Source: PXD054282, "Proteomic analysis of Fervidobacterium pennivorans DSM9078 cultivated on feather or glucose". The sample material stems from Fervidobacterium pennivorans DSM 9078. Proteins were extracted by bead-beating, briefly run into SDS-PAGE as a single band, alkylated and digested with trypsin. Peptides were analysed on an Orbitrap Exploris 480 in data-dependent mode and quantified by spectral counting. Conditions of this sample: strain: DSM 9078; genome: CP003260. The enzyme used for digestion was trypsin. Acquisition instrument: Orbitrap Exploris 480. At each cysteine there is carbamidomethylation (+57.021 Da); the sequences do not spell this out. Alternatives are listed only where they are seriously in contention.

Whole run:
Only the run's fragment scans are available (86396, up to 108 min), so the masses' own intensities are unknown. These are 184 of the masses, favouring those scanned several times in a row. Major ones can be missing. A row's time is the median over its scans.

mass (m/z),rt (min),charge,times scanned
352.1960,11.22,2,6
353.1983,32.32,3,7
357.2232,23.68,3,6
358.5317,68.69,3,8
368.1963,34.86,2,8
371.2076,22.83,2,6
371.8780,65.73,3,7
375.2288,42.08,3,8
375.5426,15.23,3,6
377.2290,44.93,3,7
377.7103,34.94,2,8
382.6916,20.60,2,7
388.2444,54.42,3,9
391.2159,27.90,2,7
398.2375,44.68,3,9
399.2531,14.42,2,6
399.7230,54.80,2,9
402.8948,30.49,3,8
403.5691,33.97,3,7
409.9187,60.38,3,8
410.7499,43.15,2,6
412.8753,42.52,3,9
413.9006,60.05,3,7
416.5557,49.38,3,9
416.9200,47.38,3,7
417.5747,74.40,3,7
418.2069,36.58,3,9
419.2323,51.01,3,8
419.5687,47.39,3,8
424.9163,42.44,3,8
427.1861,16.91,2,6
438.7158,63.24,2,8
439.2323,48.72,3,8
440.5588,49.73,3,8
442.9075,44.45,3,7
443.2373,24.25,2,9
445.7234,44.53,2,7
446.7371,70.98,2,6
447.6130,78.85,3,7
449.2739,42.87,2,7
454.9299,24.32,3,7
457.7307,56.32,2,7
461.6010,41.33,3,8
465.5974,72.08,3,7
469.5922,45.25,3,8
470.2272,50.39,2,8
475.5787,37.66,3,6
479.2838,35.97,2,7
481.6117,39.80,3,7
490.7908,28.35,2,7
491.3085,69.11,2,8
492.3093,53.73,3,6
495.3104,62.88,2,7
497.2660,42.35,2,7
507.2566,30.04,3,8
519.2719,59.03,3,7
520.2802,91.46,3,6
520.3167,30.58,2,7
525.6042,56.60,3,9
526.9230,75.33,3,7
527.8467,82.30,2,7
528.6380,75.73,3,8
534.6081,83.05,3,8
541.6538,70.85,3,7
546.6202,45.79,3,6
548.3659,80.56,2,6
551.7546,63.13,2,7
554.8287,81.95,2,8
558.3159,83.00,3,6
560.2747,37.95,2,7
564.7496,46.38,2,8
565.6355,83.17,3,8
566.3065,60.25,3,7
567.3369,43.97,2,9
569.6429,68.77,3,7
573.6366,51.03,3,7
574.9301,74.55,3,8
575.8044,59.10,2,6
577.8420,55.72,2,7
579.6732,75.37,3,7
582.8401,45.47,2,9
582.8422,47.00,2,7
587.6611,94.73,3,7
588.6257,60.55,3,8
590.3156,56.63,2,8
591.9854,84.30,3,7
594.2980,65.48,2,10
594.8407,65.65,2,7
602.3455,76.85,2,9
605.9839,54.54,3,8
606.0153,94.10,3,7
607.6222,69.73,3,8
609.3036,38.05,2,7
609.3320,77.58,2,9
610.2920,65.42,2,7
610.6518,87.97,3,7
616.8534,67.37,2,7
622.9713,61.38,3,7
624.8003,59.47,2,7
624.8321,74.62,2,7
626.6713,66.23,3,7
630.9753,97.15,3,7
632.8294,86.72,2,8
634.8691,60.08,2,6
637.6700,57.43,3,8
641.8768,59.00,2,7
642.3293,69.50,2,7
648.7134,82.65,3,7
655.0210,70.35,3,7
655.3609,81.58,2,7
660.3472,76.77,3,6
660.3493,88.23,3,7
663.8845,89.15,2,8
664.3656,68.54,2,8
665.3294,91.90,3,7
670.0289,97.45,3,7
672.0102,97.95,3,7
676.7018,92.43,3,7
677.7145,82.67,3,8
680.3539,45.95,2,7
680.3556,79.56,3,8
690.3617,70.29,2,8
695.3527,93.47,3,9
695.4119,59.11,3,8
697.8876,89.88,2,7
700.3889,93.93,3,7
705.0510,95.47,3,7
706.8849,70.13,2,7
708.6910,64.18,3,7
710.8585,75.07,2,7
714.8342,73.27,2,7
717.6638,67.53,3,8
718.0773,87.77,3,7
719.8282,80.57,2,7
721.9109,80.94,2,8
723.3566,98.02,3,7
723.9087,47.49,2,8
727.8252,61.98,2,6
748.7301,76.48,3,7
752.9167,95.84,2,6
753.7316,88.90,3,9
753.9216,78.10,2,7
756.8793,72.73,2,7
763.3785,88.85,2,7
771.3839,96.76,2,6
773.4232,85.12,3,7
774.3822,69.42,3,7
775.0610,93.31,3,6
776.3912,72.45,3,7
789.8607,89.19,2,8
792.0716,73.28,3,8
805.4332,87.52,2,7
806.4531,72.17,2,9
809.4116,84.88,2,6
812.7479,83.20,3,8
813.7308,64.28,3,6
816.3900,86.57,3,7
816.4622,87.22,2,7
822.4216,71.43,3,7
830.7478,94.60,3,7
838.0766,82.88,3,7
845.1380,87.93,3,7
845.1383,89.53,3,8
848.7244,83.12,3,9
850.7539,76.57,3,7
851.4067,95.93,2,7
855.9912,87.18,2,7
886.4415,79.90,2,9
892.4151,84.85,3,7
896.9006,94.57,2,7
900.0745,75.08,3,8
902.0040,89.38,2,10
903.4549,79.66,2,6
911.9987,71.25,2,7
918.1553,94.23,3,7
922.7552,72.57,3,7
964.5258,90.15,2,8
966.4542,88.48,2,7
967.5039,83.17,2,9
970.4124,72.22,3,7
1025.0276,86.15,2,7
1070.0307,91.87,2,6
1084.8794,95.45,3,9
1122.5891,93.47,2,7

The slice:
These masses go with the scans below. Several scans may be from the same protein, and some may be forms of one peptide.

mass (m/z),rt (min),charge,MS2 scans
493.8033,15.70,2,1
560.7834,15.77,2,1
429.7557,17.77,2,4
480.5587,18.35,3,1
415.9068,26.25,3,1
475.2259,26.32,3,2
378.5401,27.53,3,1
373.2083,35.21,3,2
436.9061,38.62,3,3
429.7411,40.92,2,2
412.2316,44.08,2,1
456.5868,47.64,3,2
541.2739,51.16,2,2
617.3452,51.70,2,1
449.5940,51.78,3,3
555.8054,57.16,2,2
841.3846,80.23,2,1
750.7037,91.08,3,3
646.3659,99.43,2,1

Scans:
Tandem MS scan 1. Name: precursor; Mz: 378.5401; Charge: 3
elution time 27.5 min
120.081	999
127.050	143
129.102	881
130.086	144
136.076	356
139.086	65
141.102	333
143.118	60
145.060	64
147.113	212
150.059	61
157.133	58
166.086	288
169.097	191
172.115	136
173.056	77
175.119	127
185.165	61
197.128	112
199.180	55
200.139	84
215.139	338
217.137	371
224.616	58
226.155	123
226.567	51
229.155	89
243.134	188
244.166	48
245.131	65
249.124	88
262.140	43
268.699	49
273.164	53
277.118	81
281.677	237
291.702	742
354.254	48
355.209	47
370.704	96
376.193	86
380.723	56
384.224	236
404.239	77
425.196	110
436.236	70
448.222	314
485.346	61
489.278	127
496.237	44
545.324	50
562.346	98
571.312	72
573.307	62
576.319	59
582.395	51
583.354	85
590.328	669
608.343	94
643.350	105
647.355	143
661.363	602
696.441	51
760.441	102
Proposed peptides:
  MLEIAKPGM[+15.9949]K (99%)
Identified fragments:
129.10,y1-H2O
130.09,y1-NH3
147.11,y1
217.14,a2
224.62,y4++
245.13,b2
277.12,y2-NH3
380.72,y7++
384.22,y4-CH4SO
436.24,y8-H2O++
448.22,y4
576.32,y5
583.35,y6-CH4SO
647.36,y6
696.44,y7-CH4SO
760.44,y7

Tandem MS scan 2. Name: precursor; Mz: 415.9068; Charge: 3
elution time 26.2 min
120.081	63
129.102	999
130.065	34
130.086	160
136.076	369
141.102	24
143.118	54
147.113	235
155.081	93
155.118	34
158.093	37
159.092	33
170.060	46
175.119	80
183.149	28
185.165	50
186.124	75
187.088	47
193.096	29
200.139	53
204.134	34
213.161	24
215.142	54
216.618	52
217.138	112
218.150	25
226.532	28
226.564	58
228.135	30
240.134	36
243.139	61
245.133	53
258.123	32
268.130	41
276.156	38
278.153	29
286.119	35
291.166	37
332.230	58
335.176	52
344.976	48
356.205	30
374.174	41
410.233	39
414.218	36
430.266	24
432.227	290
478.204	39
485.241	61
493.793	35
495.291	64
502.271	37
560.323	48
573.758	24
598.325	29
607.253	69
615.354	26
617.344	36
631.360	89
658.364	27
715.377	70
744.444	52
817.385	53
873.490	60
Proposed peptides:
  KMLEIAKPGMK (99%)
Identified fragments:
129.10,y1-H2O
130.09,y1-NH3
147.11,y1
216.62,y4++
278.15,y2
335.18,y3
356.21,b3-NH3
374.17,internal-MLE
410.23,prec-NH3+++
414.22,y4-H2O
432.23,y4
485.24,b4-NH3
493.79,y9++
502.27,b4
560.32,y5
598.33,b5-NH3
615.35,b5
631.36,y6
744.44,y7
873.49,y8

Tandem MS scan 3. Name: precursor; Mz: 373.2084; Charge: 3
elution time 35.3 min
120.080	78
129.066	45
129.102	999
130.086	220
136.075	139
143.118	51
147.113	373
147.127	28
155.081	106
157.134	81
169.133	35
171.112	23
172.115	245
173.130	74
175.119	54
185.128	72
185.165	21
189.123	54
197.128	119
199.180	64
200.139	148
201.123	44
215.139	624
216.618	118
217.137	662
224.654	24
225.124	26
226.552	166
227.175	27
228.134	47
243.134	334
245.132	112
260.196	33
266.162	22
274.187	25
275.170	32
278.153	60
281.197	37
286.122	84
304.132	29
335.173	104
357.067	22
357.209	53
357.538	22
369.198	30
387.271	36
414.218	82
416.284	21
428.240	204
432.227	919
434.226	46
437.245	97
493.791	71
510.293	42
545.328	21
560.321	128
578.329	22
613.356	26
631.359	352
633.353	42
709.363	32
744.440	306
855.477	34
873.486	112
Relative to scan 1, this peptide measures about 16.00 Da lighter. Shared peaks include that scan's b2 and y1. Moved by the same mass, divided by the ion's charge: scan 1's y4 to 432.23, y4++ to 216.62, y5 to 560.32, y6 to 631.36, y7 to 744.44.
Proposed peptides:
  MLEIAKPGMK (99%)
Identified fragments:
129.10,y1-H2O
130.09,y1-NH3
147.11,y1
155.08,internal-PG
157.13,internal-IA-CO
185.13,internal-IA
200.14,internal-AK
215.14,internal-LE-CO
216.62,y4++
217.14,a2
225.12,internal-LE-H2O
243.13,internal-LE
245.13,b2
278.15,y2
286.12,internal-PGM
335.17,y3
414.22,y4-H2O
428.24,y8-H2O++
432.23,y4
437.25,y8++
493.79,y9++
560.32,y5
631.36,y6
744.44,y7
855.48,y8-H2O
873.49,y8

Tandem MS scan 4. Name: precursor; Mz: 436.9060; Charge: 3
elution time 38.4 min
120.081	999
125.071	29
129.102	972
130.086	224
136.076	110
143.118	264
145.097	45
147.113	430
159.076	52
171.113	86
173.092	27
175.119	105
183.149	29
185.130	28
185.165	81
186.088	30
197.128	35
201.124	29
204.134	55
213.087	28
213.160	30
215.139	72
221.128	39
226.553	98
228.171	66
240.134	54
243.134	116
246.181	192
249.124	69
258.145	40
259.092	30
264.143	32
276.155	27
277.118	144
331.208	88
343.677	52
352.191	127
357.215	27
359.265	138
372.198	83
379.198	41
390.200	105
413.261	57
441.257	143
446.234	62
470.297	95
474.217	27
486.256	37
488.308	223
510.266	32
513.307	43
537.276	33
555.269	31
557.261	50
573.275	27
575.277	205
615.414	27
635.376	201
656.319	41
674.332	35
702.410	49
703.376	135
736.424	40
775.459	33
Proposed peptides:
  VKEESTFELVK (99%)
Identified fragments:
120.08,immonium F
129.10,y1-H2O
130.09,y1-NH3
147.11,y1
228.17,b2
246.18,y2
357.22,b3
359.27,y3
390.20,internal-FEL
470.30,y4-H2O
474.22,internal-KEES
486.26,b4
488.31,y4
635.38,y5
656.32,b6-H2O
674.33,b6
736.42,y6

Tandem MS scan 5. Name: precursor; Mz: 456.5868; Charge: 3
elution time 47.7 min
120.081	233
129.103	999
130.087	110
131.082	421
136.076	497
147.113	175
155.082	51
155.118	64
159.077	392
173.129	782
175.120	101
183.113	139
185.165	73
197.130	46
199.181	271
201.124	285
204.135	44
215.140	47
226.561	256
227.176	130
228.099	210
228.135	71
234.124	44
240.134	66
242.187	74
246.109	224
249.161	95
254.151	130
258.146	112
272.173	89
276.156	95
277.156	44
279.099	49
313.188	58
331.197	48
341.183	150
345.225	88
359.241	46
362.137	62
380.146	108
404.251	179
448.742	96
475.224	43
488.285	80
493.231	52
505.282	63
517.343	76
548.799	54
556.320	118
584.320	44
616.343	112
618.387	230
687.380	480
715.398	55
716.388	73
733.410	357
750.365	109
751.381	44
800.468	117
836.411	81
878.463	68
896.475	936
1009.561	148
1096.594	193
Proposed peptides:
  ISASIYDTLKEK (99%)
Identified fragments:
129.10,y1-H2O
130.09,y1-NH3
131.08,internal-SA-CO
136.08,immonium Y
147.11,y1
159.08,internal-SA
173.13,a2
183.11,b2-H2O
197.13,internal-TL-H2O
201.12,b2
215.14,internal-TL
228.10,internal-SAS-H2O
242.19,internal-LK
246.11,internal-SAS
249.16,internal-IY-CO
254.15,b3-H2O
258.15,y2-H2O
276.16,y2
277.16,internal-IY
279.10,internal-YD
341.18,b4-H2O
362.14,internal-YDT-H2O
380.15,internal-YDT
404.25,y3
448.74,y7++
493.23,internal-IYDT
505.28,y8++
548.80,y9++
584.32,y10++
618.39,y5
715.40,y6-H2O
716.39,y6-NH3
733.41,y6
750.37,b7
878.46,y7-H2O
896.48,y7
1009.56,y8
1096.59,y9

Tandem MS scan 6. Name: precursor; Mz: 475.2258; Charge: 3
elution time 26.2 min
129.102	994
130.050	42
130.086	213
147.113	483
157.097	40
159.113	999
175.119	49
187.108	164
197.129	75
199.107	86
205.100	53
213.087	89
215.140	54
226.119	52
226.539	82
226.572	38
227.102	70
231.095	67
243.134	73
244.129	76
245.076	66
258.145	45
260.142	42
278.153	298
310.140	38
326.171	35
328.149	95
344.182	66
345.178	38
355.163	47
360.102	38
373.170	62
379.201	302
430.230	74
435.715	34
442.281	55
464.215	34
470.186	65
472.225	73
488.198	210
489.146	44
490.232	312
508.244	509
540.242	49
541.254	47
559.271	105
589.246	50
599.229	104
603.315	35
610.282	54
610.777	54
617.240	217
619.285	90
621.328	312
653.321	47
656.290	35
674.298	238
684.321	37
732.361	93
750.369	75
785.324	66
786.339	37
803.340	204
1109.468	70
Proposed peptides:
  SVKDEDEIETMK (99%)
Identified fragments:
129.10,y1-H2O
130.09,y1-NH3
147.11,y1
159.11,a2
187.11,b2
213.09,internal-ET-H2O
215.14,internal-EI-CO
231.10,internal-ET
243.13,internal-EI
244.13,internal-KD
245.08,internal-DE
260.14,y2-H2O
278.15,y2
326.17,internal-IET-H2O
344.18,internal-IET
355.16,internal-KDE-H2O
360.10,internal-DED
373.17,internal-KDE
379.20,y3
430.23,b4
488.20,internal-KDED
489.15,internal-DEDE
490.23,y4-H2O
508.24,y4
559.27,b5
603.32,y5-H2O
610.28,y10-H2O++
610.78,y10-NH3++
619.29,y10++
621.33,y5
656.29,b6-H2O
674.30,b6
732.36,y6-H2O
750.37,y6
785.32,b7-H2O
803.34,b7
1109.47,y9

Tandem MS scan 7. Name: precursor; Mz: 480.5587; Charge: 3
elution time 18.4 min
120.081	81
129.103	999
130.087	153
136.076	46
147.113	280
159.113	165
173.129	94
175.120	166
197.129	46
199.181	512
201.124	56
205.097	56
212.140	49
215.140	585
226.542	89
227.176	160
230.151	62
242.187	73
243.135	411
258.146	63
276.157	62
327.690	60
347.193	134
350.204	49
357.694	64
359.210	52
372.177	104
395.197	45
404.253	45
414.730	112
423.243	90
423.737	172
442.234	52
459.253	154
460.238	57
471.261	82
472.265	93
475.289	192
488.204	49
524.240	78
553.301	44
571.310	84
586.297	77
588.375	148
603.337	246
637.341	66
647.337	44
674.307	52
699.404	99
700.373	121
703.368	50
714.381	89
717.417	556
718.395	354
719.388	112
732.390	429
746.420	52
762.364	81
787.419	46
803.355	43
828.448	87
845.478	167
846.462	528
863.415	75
Relative to scan 6, the neutral mass is about 16.00 Da heavier. Recurring here: scan 6's b6 and y1. Shifted by that mass: scan 6's y3 to 395.20, y4 to 524.24.
Proposed peptides:
  SVKDEDEIETM[+15.9949]K (90%)
Identified fragments:
129.10,y1-H2O
130.09,y1-NH3
147.11,y1
159.11,a2
230.15,y2-CH4SO
395.20,y3
460.24,y4-CH4SO
524.24,y4
674.31,b6
Likely interfering peptide: LEELKAEK, charge 2, m/z 480.28; its peaks: b2 243.14, y2 276.16, y3 347.19, b3 372.18, y4 475.29, y5 588.38, y6 717.42, y7 846.46

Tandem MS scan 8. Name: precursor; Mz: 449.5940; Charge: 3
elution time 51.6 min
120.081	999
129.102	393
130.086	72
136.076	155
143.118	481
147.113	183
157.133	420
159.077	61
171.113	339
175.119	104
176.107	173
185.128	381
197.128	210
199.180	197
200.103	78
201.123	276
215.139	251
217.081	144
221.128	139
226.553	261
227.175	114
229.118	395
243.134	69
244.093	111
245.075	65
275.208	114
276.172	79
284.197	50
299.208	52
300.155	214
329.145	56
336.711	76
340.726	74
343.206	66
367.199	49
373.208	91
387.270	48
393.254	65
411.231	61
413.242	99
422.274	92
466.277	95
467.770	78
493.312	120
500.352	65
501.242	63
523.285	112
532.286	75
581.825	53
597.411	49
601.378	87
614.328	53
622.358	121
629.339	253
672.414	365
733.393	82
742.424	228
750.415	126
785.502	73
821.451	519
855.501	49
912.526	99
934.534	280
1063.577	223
Proposed peptides:
  IAVEIAQEAFKK (99%)
Identified fragments:
120.08,immonium F
129.10,y1-H2O
130.09,y1-NH3
143.12,internal-AV-CO
147.11,y1
157.13,a2
171.11,internal-AV
185.13,b2
200.10,internal-AQ
201.12,internal-VE-CO
215.14,internal-EI-CO
229.12,internal-VE
243.13,internal-EI
275.21,y2
276.17,internal-FK
284.20,b3
300.16,internal-AVE
329.15,internal-AQE
367.20,y6-NH3++
411.23,y7++
413.24,b4
422.27,y3
467.77,y8++
493.31,y4
523.29,y9-H2O++
532.29,y9++
581.83,y10++
622.36,y5
733.39,y6-NH3
750.42,y6
821.45,y7
934.53,y8
1063.58,y9

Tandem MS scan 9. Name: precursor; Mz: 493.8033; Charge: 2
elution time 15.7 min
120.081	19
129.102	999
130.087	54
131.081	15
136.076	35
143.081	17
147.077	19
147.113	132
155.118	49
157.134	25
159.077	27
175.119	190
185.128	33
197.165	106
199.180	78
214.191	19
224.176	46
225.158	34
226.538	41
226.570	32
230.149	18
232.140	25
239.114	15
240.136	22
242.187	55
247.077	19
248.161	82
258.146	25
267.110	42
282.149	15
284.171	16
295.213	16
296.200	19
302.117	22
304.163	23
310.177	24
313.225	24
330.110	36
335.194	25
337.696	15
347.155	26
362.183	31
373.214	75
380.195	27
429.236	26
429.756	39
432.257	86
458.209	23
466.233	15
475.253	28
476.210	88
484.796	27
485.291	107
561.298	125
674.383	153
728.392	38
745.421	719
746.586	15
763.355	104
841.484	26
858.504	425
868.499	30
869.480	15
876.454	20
Proposed peptides:
  KLALEKER (99%)
Identified fragments:
157.13,internal-LA-CO
175.12,y1
185.13,internal-LA
214.19,a2
224.18,b2-H2O
225.16,b2-NH3
230.15,internal-EK-CO
240.14,internal-EK-H2O
242.19,b2
258.15,internal-EK
295.21,b3-H2O
296.20,b3-NH3
304.16,y2
313.23,b3
337.70,y5++
373.21,y6++
429.76,y7++
432.26,y3
484.80,prec-H2O++
485.29,prec-NH3++
561.30,y4
674.38,y5
728.39,y6-NH3
745.42,y6
841.48,y7-NH3
858.50,y7

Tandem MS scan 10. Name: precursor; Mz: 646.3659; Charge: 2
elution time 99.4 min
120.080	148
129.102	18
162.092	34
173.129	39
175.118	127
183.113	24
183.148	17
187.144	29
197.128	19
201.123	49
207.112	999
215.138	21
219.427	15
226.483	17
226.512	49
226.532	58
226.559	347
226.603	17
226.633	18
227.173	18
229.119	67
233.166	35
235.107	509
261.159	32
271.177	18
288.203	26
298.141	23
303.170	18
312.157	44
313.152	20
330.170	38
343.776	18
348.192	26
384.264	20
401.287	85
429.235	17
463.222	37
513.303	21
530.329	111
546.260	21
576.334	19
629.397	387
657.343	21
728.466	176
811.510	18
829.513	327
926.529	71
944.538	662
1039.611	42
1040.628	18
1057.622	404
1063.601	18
Proposed peptides:
  SFLDTVVELIR (99%)
Identified fragments:
120.08,immonium F
173.13,internal-TV-CO
175.12,y1
183.11,internal-TV-H2O
201.12,internal-TV
207.11,a2
227.17,internal-LI
229.12,internal-LD
233.17,internal-FL-CO
235.11,b2
261.16,internal-FL
271.18,y2-NH3
288.20,y2
348.19,b3
384.26,y3-NH3
401.29,y3
429.24,internal-LDTV
463.22,b4
513.30,y4-NH3
530.33,y4
546.26,b5-H2O
629.40,y5
728.47,y6
811.51,y7-H2O
829.51,y7
926.53,y8-H2O
944.54,y8
1039.61,y9-H2O
1057.62,y9

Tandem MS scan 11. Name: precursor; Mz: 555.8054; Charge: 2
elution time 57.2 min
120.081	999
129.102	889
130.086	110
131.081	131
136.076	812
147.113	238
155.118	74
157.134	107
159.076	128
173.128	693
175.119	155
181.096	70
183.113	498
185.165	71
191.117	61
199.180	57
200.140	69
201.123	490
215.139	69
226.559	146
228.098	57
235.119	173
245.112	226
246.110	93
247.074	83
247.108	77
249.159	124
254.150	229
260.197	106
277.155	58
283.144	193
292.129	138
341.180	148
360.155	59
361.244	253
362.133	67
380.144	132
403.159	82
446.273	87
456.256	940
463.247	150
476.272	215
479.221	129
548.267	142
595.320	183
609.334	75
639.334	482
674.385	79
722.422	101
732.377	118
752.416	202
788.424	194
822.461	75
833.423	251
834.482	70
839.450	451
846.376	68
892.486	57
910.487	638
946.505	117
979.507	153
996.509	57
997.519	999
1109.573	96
Compared with scan 5, the neutral mass is about 257.14 Da lighter. Recurring here: that scan's b2 and y1. Shifted by that mass: that scan's y5 to 361.24 (y3 here), y6 to 476.27 (y4 here), y7 to 639.33 (y5 here), y8 to 752.42 (y6 here), y9 to 839.45 (y7 here).
Proposed peptides:
  ISASIYDTLK (99%)
Identified fragments:
129.10,y1-H2O
130.09,y1-NH3
131.08,internal-SA-CO
136.08,immonium Y
147.11,y1
159.08,internal-SA
173.13,a2
183.11,b2-H2O
201.12,b2
215.14,internal-TL
228.10,internal-SAS-H2O
246.11,internal-SAS
249.16,internal-IY-CO
254.15,b3-H2O
260.20,y2
277.16,internal-IY
341.18,b4-H2O
361.24,y3
362.13,internal-YDT-H2O
380.14,internal-YDT
476.27,y4
639.33,y5
752.42,y6
839.45,y7
910.49,y8
979.51,y9-H2O
997.52,y9
Likely interfering peptide: AKDMLYITHSVFSR, charge 3, m/z 556.62; its peaks: y1 175.12, b2 200.14, y5 595.32, y6 732.38, y7 833.42, y8 946.51, y9 1109.57

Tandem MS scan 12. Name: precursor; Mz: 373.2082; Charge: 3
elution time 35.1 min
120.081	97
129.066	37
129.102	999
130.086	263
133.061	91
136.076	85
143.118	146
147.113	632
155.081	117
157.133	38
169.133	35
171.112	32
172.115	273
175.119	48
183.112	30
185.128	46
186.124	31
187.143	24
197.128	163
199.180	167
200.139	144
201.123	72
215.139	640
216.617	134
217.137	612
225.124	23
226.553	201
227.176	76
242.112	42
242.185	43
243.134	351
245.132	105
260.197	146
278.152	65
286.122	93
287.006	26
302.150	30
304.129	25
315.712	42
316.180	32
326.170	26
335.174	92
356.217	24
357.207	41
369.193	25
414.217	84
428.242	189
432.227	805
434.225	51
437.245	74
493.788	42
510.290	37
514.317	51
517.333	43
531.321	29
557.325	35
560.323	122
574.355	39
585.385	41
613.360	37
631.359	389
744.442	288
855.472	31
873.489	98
The same precursor as scan 3 and at about the same time. The peaks in common include scan 3's y4, y4++, y5, y6, y7, y8, y8++ and y9++.
Proposed peptides:
  MLEIAKPGMK (99%)
Identified fragments:
129.10,y1-H2O
130.09,y1-NH3
147.11,y1
155.08,internal-PG
157.13,internal-IA-CO
185.13,internal-IA
200.14,internal-AK
215.14,internal-LE-CO
216.62,y4++
217.14,a2
225.12,internal-LE-H2O
243.13,internal-LE
245.13,b2
278.15,y2
286.12,internal-PGM
316.18,y6++
335.17,y3
356.22,internal-LEI
414.22,y4-H2O
428.24,y8-H2O++
432.23,y4
437.25,y8++
493.79,y9++
560.32,y5
631.36,y6
744.44,y7
855.47,y8-H2O
873.49,y8

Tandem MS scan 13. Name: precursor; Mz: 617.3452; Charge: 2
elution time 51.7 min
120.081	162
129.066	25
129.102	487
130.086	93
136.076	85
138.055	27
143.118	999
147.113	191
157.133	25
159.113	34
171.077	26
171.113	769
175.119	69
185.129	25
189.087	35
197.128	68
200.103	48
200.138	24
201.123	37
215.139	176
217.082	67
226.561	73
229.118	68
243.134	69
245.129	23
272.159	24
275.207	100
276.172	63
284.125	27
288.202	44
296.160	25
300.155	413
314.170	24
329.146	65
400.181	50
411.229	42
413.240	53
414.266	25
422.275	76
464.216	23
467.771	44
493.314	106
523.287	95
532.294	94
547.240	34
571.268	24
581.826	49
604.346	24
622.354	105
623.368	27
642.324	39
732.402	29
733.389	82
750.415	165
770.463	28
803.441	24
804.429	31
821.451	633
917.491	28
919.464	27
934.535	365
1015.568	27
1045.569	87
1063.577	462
Against scan 8, the neutral mass is about 113.08 Da lighter. Shared peaks include that scan's y6, y7, y7++, y8, y8++, y9, y9++ and y10++. Shifted by that mass: scan 8's b3 to 171.11 (b2 here), b4 to 300.16 (b3 here).
Proposed peptides:
  AVEIAQEAFKK (99%)
Identified fragments:
120.08,immonium F
129.10,y1-H2O
130.09,y1-NH3
143.12,a2
147.11,y1
157.13,internal-IA-CO
171.11,b2
185.13,internal-IA
200.10,internal-AQ
201.12,internal-VE-CO
215.14,internal-EI-CO
229.12,internal-VE
243.13,internal-EI
272.16,a3
275.21,y2
276.17,internal-FK
296.16,internal-EIA-H2O
300.16,b3
314.17,internal-EIA
329.15,internal-AQE
400.18,internal-AQEA
411.23,y7++
413.24,b4
422.28,y3
467.77,y8++
493.31,y4
523.29,y9-H2O++
532.29,y9++
581.83,y10++
604.35,y5-H2O
622.35,y5
732.40,y6-H2O
733.39,y6-NH3
750.42,y6
803.44,y7-H2O
804.43,y7-NH3
821.45,y7
934.54,y8
1045.57,y9-H2O
1063.58,y9

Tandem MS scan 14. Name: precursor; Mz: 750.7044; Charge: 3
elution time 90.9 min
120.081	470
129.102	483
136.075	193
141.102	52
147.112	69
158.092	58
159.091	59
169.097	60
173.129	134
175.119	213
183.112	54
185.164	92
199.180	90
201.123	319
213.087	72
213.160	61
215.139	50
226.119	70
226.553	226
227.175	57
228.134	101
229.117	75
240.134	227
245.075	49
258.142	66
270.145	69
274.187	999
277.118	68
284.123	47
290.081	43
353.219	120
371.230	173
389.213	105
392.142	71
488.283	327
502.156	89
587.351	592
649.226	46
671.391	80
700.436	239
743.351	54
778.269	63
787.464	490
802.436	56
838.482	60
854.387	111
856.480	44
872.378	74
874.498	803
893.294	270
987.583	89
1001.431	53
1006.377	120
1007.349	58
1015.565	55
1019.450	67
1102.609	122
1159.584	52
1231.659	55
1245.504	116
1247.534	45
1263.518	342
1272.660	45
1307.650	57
Proposed peptides:
  EKLPDCEFEDISSLVVDVR (99%)
Identified fragments:
120.08,immonium F
158.09,y1-NH3
173.13,internal-IS-CO
175.12,y1
183.11,internal-IS-H2O
185.16,internal-LV-CO
201.12,internal-IS
213.09,internal-PD
213.16,internal-LV
229.12,internal-DI
240.13,b2-H2O
245.08,internal-ED
258.14,b2
274.19,y2
277.12,internal-EF
290.08,internal-CE
353.22,b3-H2O
371.23,b3
389.21,y3
392.14,internal-FED
488.28,y4
502.16,internal-PDCE
587.35,y5
649.23,internal-PDCEF
700.44,y6
778.27,internal-PDCEFE
787.46,y7
856.48,y8-H2O
872.38,b7
874.50,y8
987.58,y9
1001.43,b8-H2O
1019.45,b8
1102.61,y10
1231.66,y11
1245.50,b10-H2O
1263.52,b10

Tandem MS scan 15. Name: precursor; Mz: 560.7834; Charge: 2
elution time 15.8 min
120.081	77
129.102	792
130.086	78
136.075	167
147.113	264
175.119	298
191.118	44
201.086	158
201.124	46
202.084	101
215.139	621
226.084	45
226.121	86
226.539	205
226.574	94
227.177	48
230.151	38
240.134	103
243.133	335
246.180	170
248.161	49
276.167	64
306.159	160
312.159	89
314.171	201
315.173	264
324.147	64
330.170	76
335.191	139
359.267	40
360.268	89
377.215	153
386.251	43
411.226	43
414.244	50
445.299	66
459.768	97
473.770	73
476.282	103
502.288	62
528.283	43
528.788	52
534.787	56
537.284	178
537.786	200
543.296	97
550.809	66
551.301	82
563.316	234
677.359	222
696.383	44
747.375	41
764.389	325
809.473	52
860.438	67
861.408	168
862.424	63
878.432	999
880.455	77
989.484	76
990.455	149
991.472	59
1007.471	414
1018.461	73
Proposed peptides:
  IENSNSVTTR (99%)
Identified fragments:
175.12,y1
201.12,internal-VT
202.08,internal-NS
215.14,a2
243.13,b2
276.17,y2
377.22,y3
476.28,y4
563.32,y5
677.36,y6
764.39,y7
861.41,y8-NH3
878.43,y8
990.46,y9-NH3
1007.47,y9

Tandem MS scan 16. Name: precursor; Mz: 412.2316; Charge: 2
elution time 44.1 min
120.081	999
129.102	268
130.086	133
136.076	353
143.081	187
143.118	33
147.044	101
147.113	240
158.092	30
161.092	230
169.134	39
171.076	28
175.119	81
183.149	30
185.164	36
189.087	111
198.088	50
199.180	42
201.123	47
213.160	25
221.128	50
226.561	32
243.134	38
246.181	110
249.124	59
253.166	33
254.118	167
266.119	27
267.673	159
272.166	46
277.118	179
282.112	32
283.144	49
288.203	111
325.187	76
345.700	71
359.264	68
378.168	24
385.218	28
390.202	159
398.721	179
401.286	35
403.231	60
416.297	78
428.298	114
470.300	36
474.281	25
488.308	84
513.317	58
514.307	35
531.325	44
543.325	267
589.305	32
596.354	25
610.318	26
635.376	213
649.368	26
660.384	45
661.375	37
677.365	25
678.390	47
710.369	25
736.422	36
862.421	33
Against scan 4, this peptide measures about 485.25 Da lighter. The peaks in common include scan 4's y1, y2, y3, y4, y5 and y6. Moved by the same mass: that scan's b6 to 189.09 (b2 here).
Proposed peptides:
  STFELVK (99%)
Identified fragments:
120.08,immonium F
129.10,y1-H2O
130.09,y1-NH3
147.11,y1
161.09,a2
171.08,b2-H2O
189.09,b2
246.18,y2
359.26,y3
378.17,internal-TFE
390.20,internal-FEL
403.23,prec-H2O++
470.30,y4-H2O
488.31,y4
635.38,y5
736.42,y6

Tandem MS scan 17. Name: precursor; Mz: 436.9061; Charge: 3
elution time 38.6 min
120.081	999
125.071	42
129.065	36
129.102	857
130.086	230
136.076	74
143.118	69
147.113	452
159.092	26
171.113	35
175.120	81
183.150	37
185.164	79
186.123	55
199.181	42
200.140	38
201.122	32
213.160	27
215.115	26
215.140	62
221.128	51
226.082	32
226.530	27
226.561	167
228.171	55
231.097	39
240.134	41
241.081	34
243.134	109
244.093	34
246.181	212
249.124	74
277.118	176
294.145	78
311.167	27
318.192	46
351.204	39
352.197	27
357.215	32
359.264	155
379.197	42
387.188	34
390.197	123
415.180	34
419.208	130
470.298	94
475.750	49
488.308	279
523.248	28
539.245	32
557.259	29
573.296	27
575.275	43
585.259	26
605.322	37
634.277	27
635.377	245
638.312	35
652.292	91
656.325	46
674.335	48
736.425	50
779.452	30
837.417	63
The same precursor as scan 4 and at about the same time. Shared peaks include that scan's b3, b6, y1, y2, y3, y4, y5 and y6.
Proposed peptides:
  VKEESTFELVK (99%)
Identified fragments:
120.08,immonium F
129.10,y1-H2O
130.09,y1-NH3
147.11,y1
185.16,internal-LV-CO
213.16,internal-LV
215.14,internal-EL-CO
221.13,internal-TF-CO
228.17,b2
243.13,internal-EL
246.18,y2
249.12,internal-TF
277.12,internal-FE
318.19,y5++
357.22,b3
359.26,y3
387.19,internal-KEE
470.30,y4-H2O
488.31,y4
605.32,y10++
635.38,y5
656.33,b6-H2O
674.34,b6
736.43,y6

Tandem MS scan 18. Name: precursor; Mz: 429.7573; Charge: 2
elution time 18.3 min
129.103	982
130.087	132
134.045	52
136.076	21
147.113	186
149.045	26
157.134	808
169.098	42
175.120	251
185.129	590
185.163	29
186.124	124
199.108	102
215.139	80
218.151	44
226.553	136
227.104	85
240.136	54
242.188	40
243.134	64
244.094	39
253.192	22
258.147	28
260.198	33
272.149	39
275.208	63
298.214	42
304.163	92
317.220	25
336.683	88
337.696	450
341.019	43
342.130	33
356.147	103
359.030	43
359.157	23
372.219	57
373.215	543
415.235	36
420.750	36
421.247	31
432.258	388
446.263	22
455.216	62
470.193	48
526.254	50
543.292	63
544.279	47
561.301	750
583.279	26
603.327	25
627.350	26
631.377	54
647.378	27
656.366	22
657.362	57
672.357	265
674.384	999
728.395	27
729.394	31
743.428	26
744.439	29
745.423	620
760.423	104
Relative to scan 9, the neutral mass is about 128.09 Da lighter. Shared peaks include that scan's y1, y2, y3, y4, y5, y5++, y6 and y6++. Shifted by that mass: scan 9's b3 to 185.13 (b2 here).
Proposed peptides:
  LALEKER (99%)
Identified fragments:
157.13,a2
175.12,y1
185.13,b2
215.14,internal-LE-CO
240.14,internal-EK-H2O
243.13,internal-LE
258.15,internal-EK
272.15,y4-H2O++
298.21,b3
304.16,y2
337.70,y5++
373.22,y6++
415.24,y3-NH3
420.75,prec-H2O++
421.25,prec-NH3++
432.26,y3
543.29,y4-H2O
544.28,y4-NH3
561.30,y4
657.36,y5-NH3
674.38,y5
728.40,y6-NH3
745.42,y6

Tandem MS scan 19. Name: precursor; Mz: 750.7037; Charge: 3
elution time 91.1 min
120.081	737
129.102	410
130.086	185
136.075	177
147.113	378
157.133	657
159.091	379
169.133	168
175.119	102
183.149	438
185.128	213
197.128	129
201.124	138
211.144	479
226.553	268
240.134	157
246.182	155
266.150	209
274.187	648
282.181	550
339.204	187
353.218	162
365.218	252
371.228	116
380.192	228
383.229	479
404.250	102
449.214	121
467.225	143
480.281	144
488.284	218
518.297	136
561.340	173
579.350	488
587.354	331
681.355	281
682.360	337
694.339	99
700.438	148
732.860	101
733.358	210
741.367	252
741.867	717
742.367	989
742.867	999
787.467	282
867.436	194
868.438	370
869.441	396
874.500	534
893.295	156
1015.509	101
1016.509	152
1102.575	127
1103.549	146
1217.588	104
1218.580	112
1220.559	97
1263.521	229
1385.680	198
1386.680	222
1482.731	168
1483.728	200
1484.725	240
The same precursor as scan 14 and at about the same time. The peaks in common include that scan's b10, y1, y2, y4, y5, y6, y7 and y8.
Proposed peptides:
  EKLPDCEFEDISSLVVDVR (99%)
Identified fragments:
120.08,immonium F
175.12,y1
240.13,b2-H2O
274.19,y2
353.22,b3-H2O
371.23,b3
488.28,y4
587.35,y5
681.36,y12-NH3++
700.44,y6
787.47,y7
874.50,y8
1263.52,b10

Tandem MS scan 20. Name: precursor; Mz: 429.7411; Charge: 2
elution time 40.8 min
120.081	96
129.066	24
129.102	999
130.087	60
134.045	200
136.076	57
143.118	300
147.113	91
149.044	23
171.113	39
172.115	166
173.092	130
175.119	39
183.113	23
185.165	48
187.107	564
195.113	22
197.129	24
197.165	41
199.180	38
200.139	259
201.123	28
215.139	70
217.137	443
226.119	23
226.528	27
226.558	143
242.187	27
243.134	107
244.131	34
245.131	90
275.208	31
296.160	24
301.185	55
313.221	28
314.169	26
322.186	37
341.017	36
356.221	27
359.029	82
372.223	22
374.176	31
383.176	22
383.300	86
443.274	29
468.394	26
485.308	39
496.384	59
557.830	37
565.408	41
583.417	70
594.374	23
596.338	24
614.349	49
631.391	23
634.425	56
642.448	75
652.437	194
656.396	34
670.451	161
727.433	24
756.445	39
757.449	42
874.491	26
Compared with scan 12, the neutral mass is about 259.14 Da lighter. Recurring here: scan 12's b2. Shifted by that mass: scan 12's y4 to 173.09 (y2 here), y5 to 301.19 (y3 here), y6 to 372.22 (y4 here), y7 to 485.31 (y5 here), y8 to 614.35 (y6 here).
Proposed peptides:
  MLEIAKPG (90%)
Identified fragments:
173.09,y2
217.14,a2
245.13,b2
301.19,y3
372.22,y4
374.18,b3
485.31,y5
596.34,y6-H2O
614.35,y6
727.43,y7

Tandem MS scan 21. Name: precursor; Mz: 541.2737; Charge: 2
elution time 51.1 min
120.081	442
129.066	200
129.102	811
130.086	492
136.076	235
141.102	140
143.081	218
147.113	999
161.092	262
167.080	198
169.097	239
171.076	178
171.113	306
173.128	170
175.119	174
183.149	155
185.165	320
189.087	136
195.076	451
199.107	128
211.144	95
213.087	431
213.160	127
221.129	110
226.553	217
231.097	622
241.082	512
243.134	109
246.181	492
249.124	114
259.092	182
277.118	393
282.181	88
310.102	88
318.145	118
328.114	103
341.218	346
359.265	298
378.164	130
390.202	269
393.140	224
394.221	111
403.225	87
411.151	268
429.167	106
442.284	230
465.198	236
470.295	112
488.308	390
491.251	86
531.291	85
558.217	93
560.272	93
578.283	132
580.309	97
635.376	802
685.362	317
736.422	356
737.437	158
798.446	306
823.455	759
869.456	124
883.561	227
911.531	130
Relative to scan 4, this peptide measures about 227.16 Da lighter. Recurring here: that scan's y1, y2, y3, y4, y5 and y6. Moved by the same mass: that scan's b4 to 259.09 (b2 here).
Proposed peptides:
  EESTFELVK (99%)
Identified fragments:
120.08,immonium F
129.10,y1-H2O
130.09,y1-NH3
147.11,y1
161.09,internal-ST-CO
171.08,internal-ST-H2O
185.17,internal-LV-CO
189.09,internal-ST
213.16,internal-LV
221.13,internal-TF-CO
231.10,a2
241.08,b2-H2O
243.13,internal-EL
246.18,y2
249.12,internal-TF
259.09,b2
277.12,internal-FE
328.11,b3-H2O
359.27,y3
378.16,internal-TFE
390.20,internal-FEL
403.23,y7-H2O++
465.20,internal-ESTF
470.30,y4-H2O
488.31,y4
491.25,internal-TFEL
635.38,y5
736.42,y6
823.46,y7

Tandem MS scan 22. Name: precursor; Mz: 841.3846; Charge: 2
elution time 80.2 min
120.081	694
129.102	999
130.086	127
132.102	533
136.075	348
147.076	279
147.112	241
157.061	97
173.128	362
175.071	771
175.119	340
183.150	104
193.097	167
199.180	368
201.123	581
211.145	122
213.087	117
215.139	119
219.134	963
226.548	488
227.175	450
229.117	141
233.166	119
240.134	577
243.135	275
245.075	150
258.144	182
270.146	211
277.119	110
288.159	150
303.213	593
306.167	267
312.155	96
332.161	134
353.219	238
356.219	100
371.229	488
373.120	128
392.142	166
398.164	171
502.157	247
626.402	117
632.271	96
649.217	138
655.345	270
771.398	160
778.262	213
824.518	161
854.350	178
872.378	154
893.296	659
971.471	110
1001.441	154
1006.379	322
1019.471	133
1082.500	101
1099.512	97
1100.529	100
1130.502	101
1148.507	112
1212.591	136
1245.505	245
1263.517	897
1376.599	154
Against scan 19, the neutral mass is about 568.33 Da lighter. Shared peaks include that scan's b3 and b10. Shifted by that mass: that scan's y6 to 132.10 (y1 here), y7 to 219.13 (y2 here), y8 to 306.17 (y3 here).
Proposed peptides:
  EKLPDCEFEDISSL (99%)
Identified fragments:
120.08,immonium F
132.10,y1
201.12,y2-H2O
219.13,y2
240.13,b2-H2O
258.14,b2
288.16,y3-H2O
306.17,y3
353.22,b3-H2O
371.23,b3
373.12,internal-PDC
392.14,internal-FED
502.16,internal-PDCE
632.27,b10++
872.38,b7
1001.44,b8-H2O
1148.51,b9
1245.51,b10-H2O
1263.52,b10
1376.60,b11

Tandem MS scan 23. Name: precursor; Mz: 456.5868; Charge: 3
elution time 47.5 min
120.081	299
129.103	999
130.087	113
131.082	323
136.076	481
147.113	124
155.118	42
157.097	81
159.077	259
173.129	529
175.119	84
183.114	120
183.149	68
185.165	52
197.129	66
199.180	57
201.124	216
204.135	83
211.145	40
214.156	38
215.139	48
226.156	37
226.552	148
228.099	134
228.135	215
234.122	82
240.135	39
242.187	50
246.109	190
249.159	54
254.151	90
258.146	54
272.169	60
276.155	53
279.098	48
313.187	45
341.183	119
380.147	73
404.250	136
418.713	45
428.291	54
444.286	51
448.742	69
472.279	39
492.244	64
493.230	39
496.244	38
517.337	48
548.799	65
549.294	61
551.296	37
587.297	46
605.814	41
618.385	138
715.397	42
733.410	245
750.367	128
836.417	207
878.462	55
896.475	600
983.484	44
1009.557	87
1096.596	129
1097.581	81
Same precursor as scan 5 and at about the same time. The peaks in common include that scan's y3, y5, y6, y7, y7++, y8, y9 and y9++.
Proposed peptides:
  ISASIYDTLKEK (99%)
Identified fragments:
129.10,y1-H2O
130.09,y1-NH3
131.08,internal-SA-CO
136.08,immonium Y
147.11,y1
159.08,internal-SA
173.13,a2
183.11,b2-H2O
197.13,internal-TL-H2O
201.12,b2
215.14,internal-TL
228.10,internal-SAS-H2O
242.19,internal-LK
246.11,internal-SAS
254.15,b3-H2O
258.15,y2-H2O
276.16,y2
279.10,internal-YD
341.18,b4-H2O
380.15,internal-YDT
404.25,y3
444.29,a5
448.74,y7++
472.28,b5
493.23,internal-IYDT
517.34,y4
548.80,y9++
618.39,y5
715.40,y6-H2O
733.41,y6
750.37,b7
878.46,y7-H2O
896.48,y7
1009.56,y8
1096.60,y9

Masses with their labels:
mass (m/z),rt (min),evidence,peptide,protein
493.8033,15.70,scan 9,KLALEKER,Xaa-Pro aminopeptidase (H9UB94)
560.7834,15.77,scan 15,IENSNSVTTR,Xaa-Pro aminopeptidase (H9UB94)
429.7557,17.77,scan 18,LALEKER,Xaa-Pro aminopeptidase (H9UB94)
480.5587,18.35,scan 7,SVKDEDEIETM[+15.9949]K,Xaa-Pro aminopeptidase (H9UB94)
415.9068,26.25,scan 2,KMLEIAKPGMK,Xaa-Pro aminopeptidase (H9UB94)
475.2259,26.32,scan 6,SVKDEDEIETMK,Xaa-Pro aminopeptidase (H9UB94)
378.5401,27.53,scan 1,MLEIAKPGM[+15.9949]K,Xaa-Pro aminopeptidase (H9UB94)
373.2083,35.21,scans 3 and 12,MLEIAKPGMK,Xaa-Pro aminopeptidase (H9UB94)
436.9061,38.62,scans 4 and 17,VKEESTFELVK,Xaa-Pro aminopeptidase (H9UB94)
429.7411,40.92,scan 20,MLEIAKPG,Xaa-Pro aminopeptidase (H9UB94)
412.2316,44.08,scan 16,STFELVK,Xaa-Pro aminopeptidase (H9UB94)
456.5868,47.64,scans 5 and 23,ISASIYDTLKEK,Xaa-Pro aminopeptidase (H9UB94)
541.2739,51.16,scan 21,EESTFELVK,Xaa-Pro aminopeptidase (H9UB94)
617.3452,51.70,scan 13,AVEIAQEAFKK,Xaa-Pro aminopeptidase (H9UB94)
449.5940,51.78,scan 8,IAVEIAQEAFKK,Xaa-Pro aminopeptidase (H9UB94)
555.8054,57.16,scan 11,ISASIYDTLK,Xaa-Pro aminopeptidase (H9UB94)
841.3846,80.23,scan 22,EKLPDCEFEDISSL,Xaa-Pro aminopeptidase (H9UB94)
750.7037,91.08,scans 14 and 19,EKLPDCEFEDISSLVVDVR,Xaa-Pro aminopeptidase (H9UB94)
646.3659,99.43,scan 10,SFLDTVVELIR,Xaa-Pro aminopeptidase (H9UB94)

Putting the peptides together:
- Scans 1, 2, 3, 4, 5, 6, 7, 8, 9, 10, 11, 12, 13, 14, 15, 16, 17, 18, 19, 20, 21, 22 and 23: 17 peptides of Xaa-Pro aminopeptidase (Ferpe_0658, H9UB94). These scans cover residues 28-37, 68-78, 84-94 and 100-170 of its 364 residues.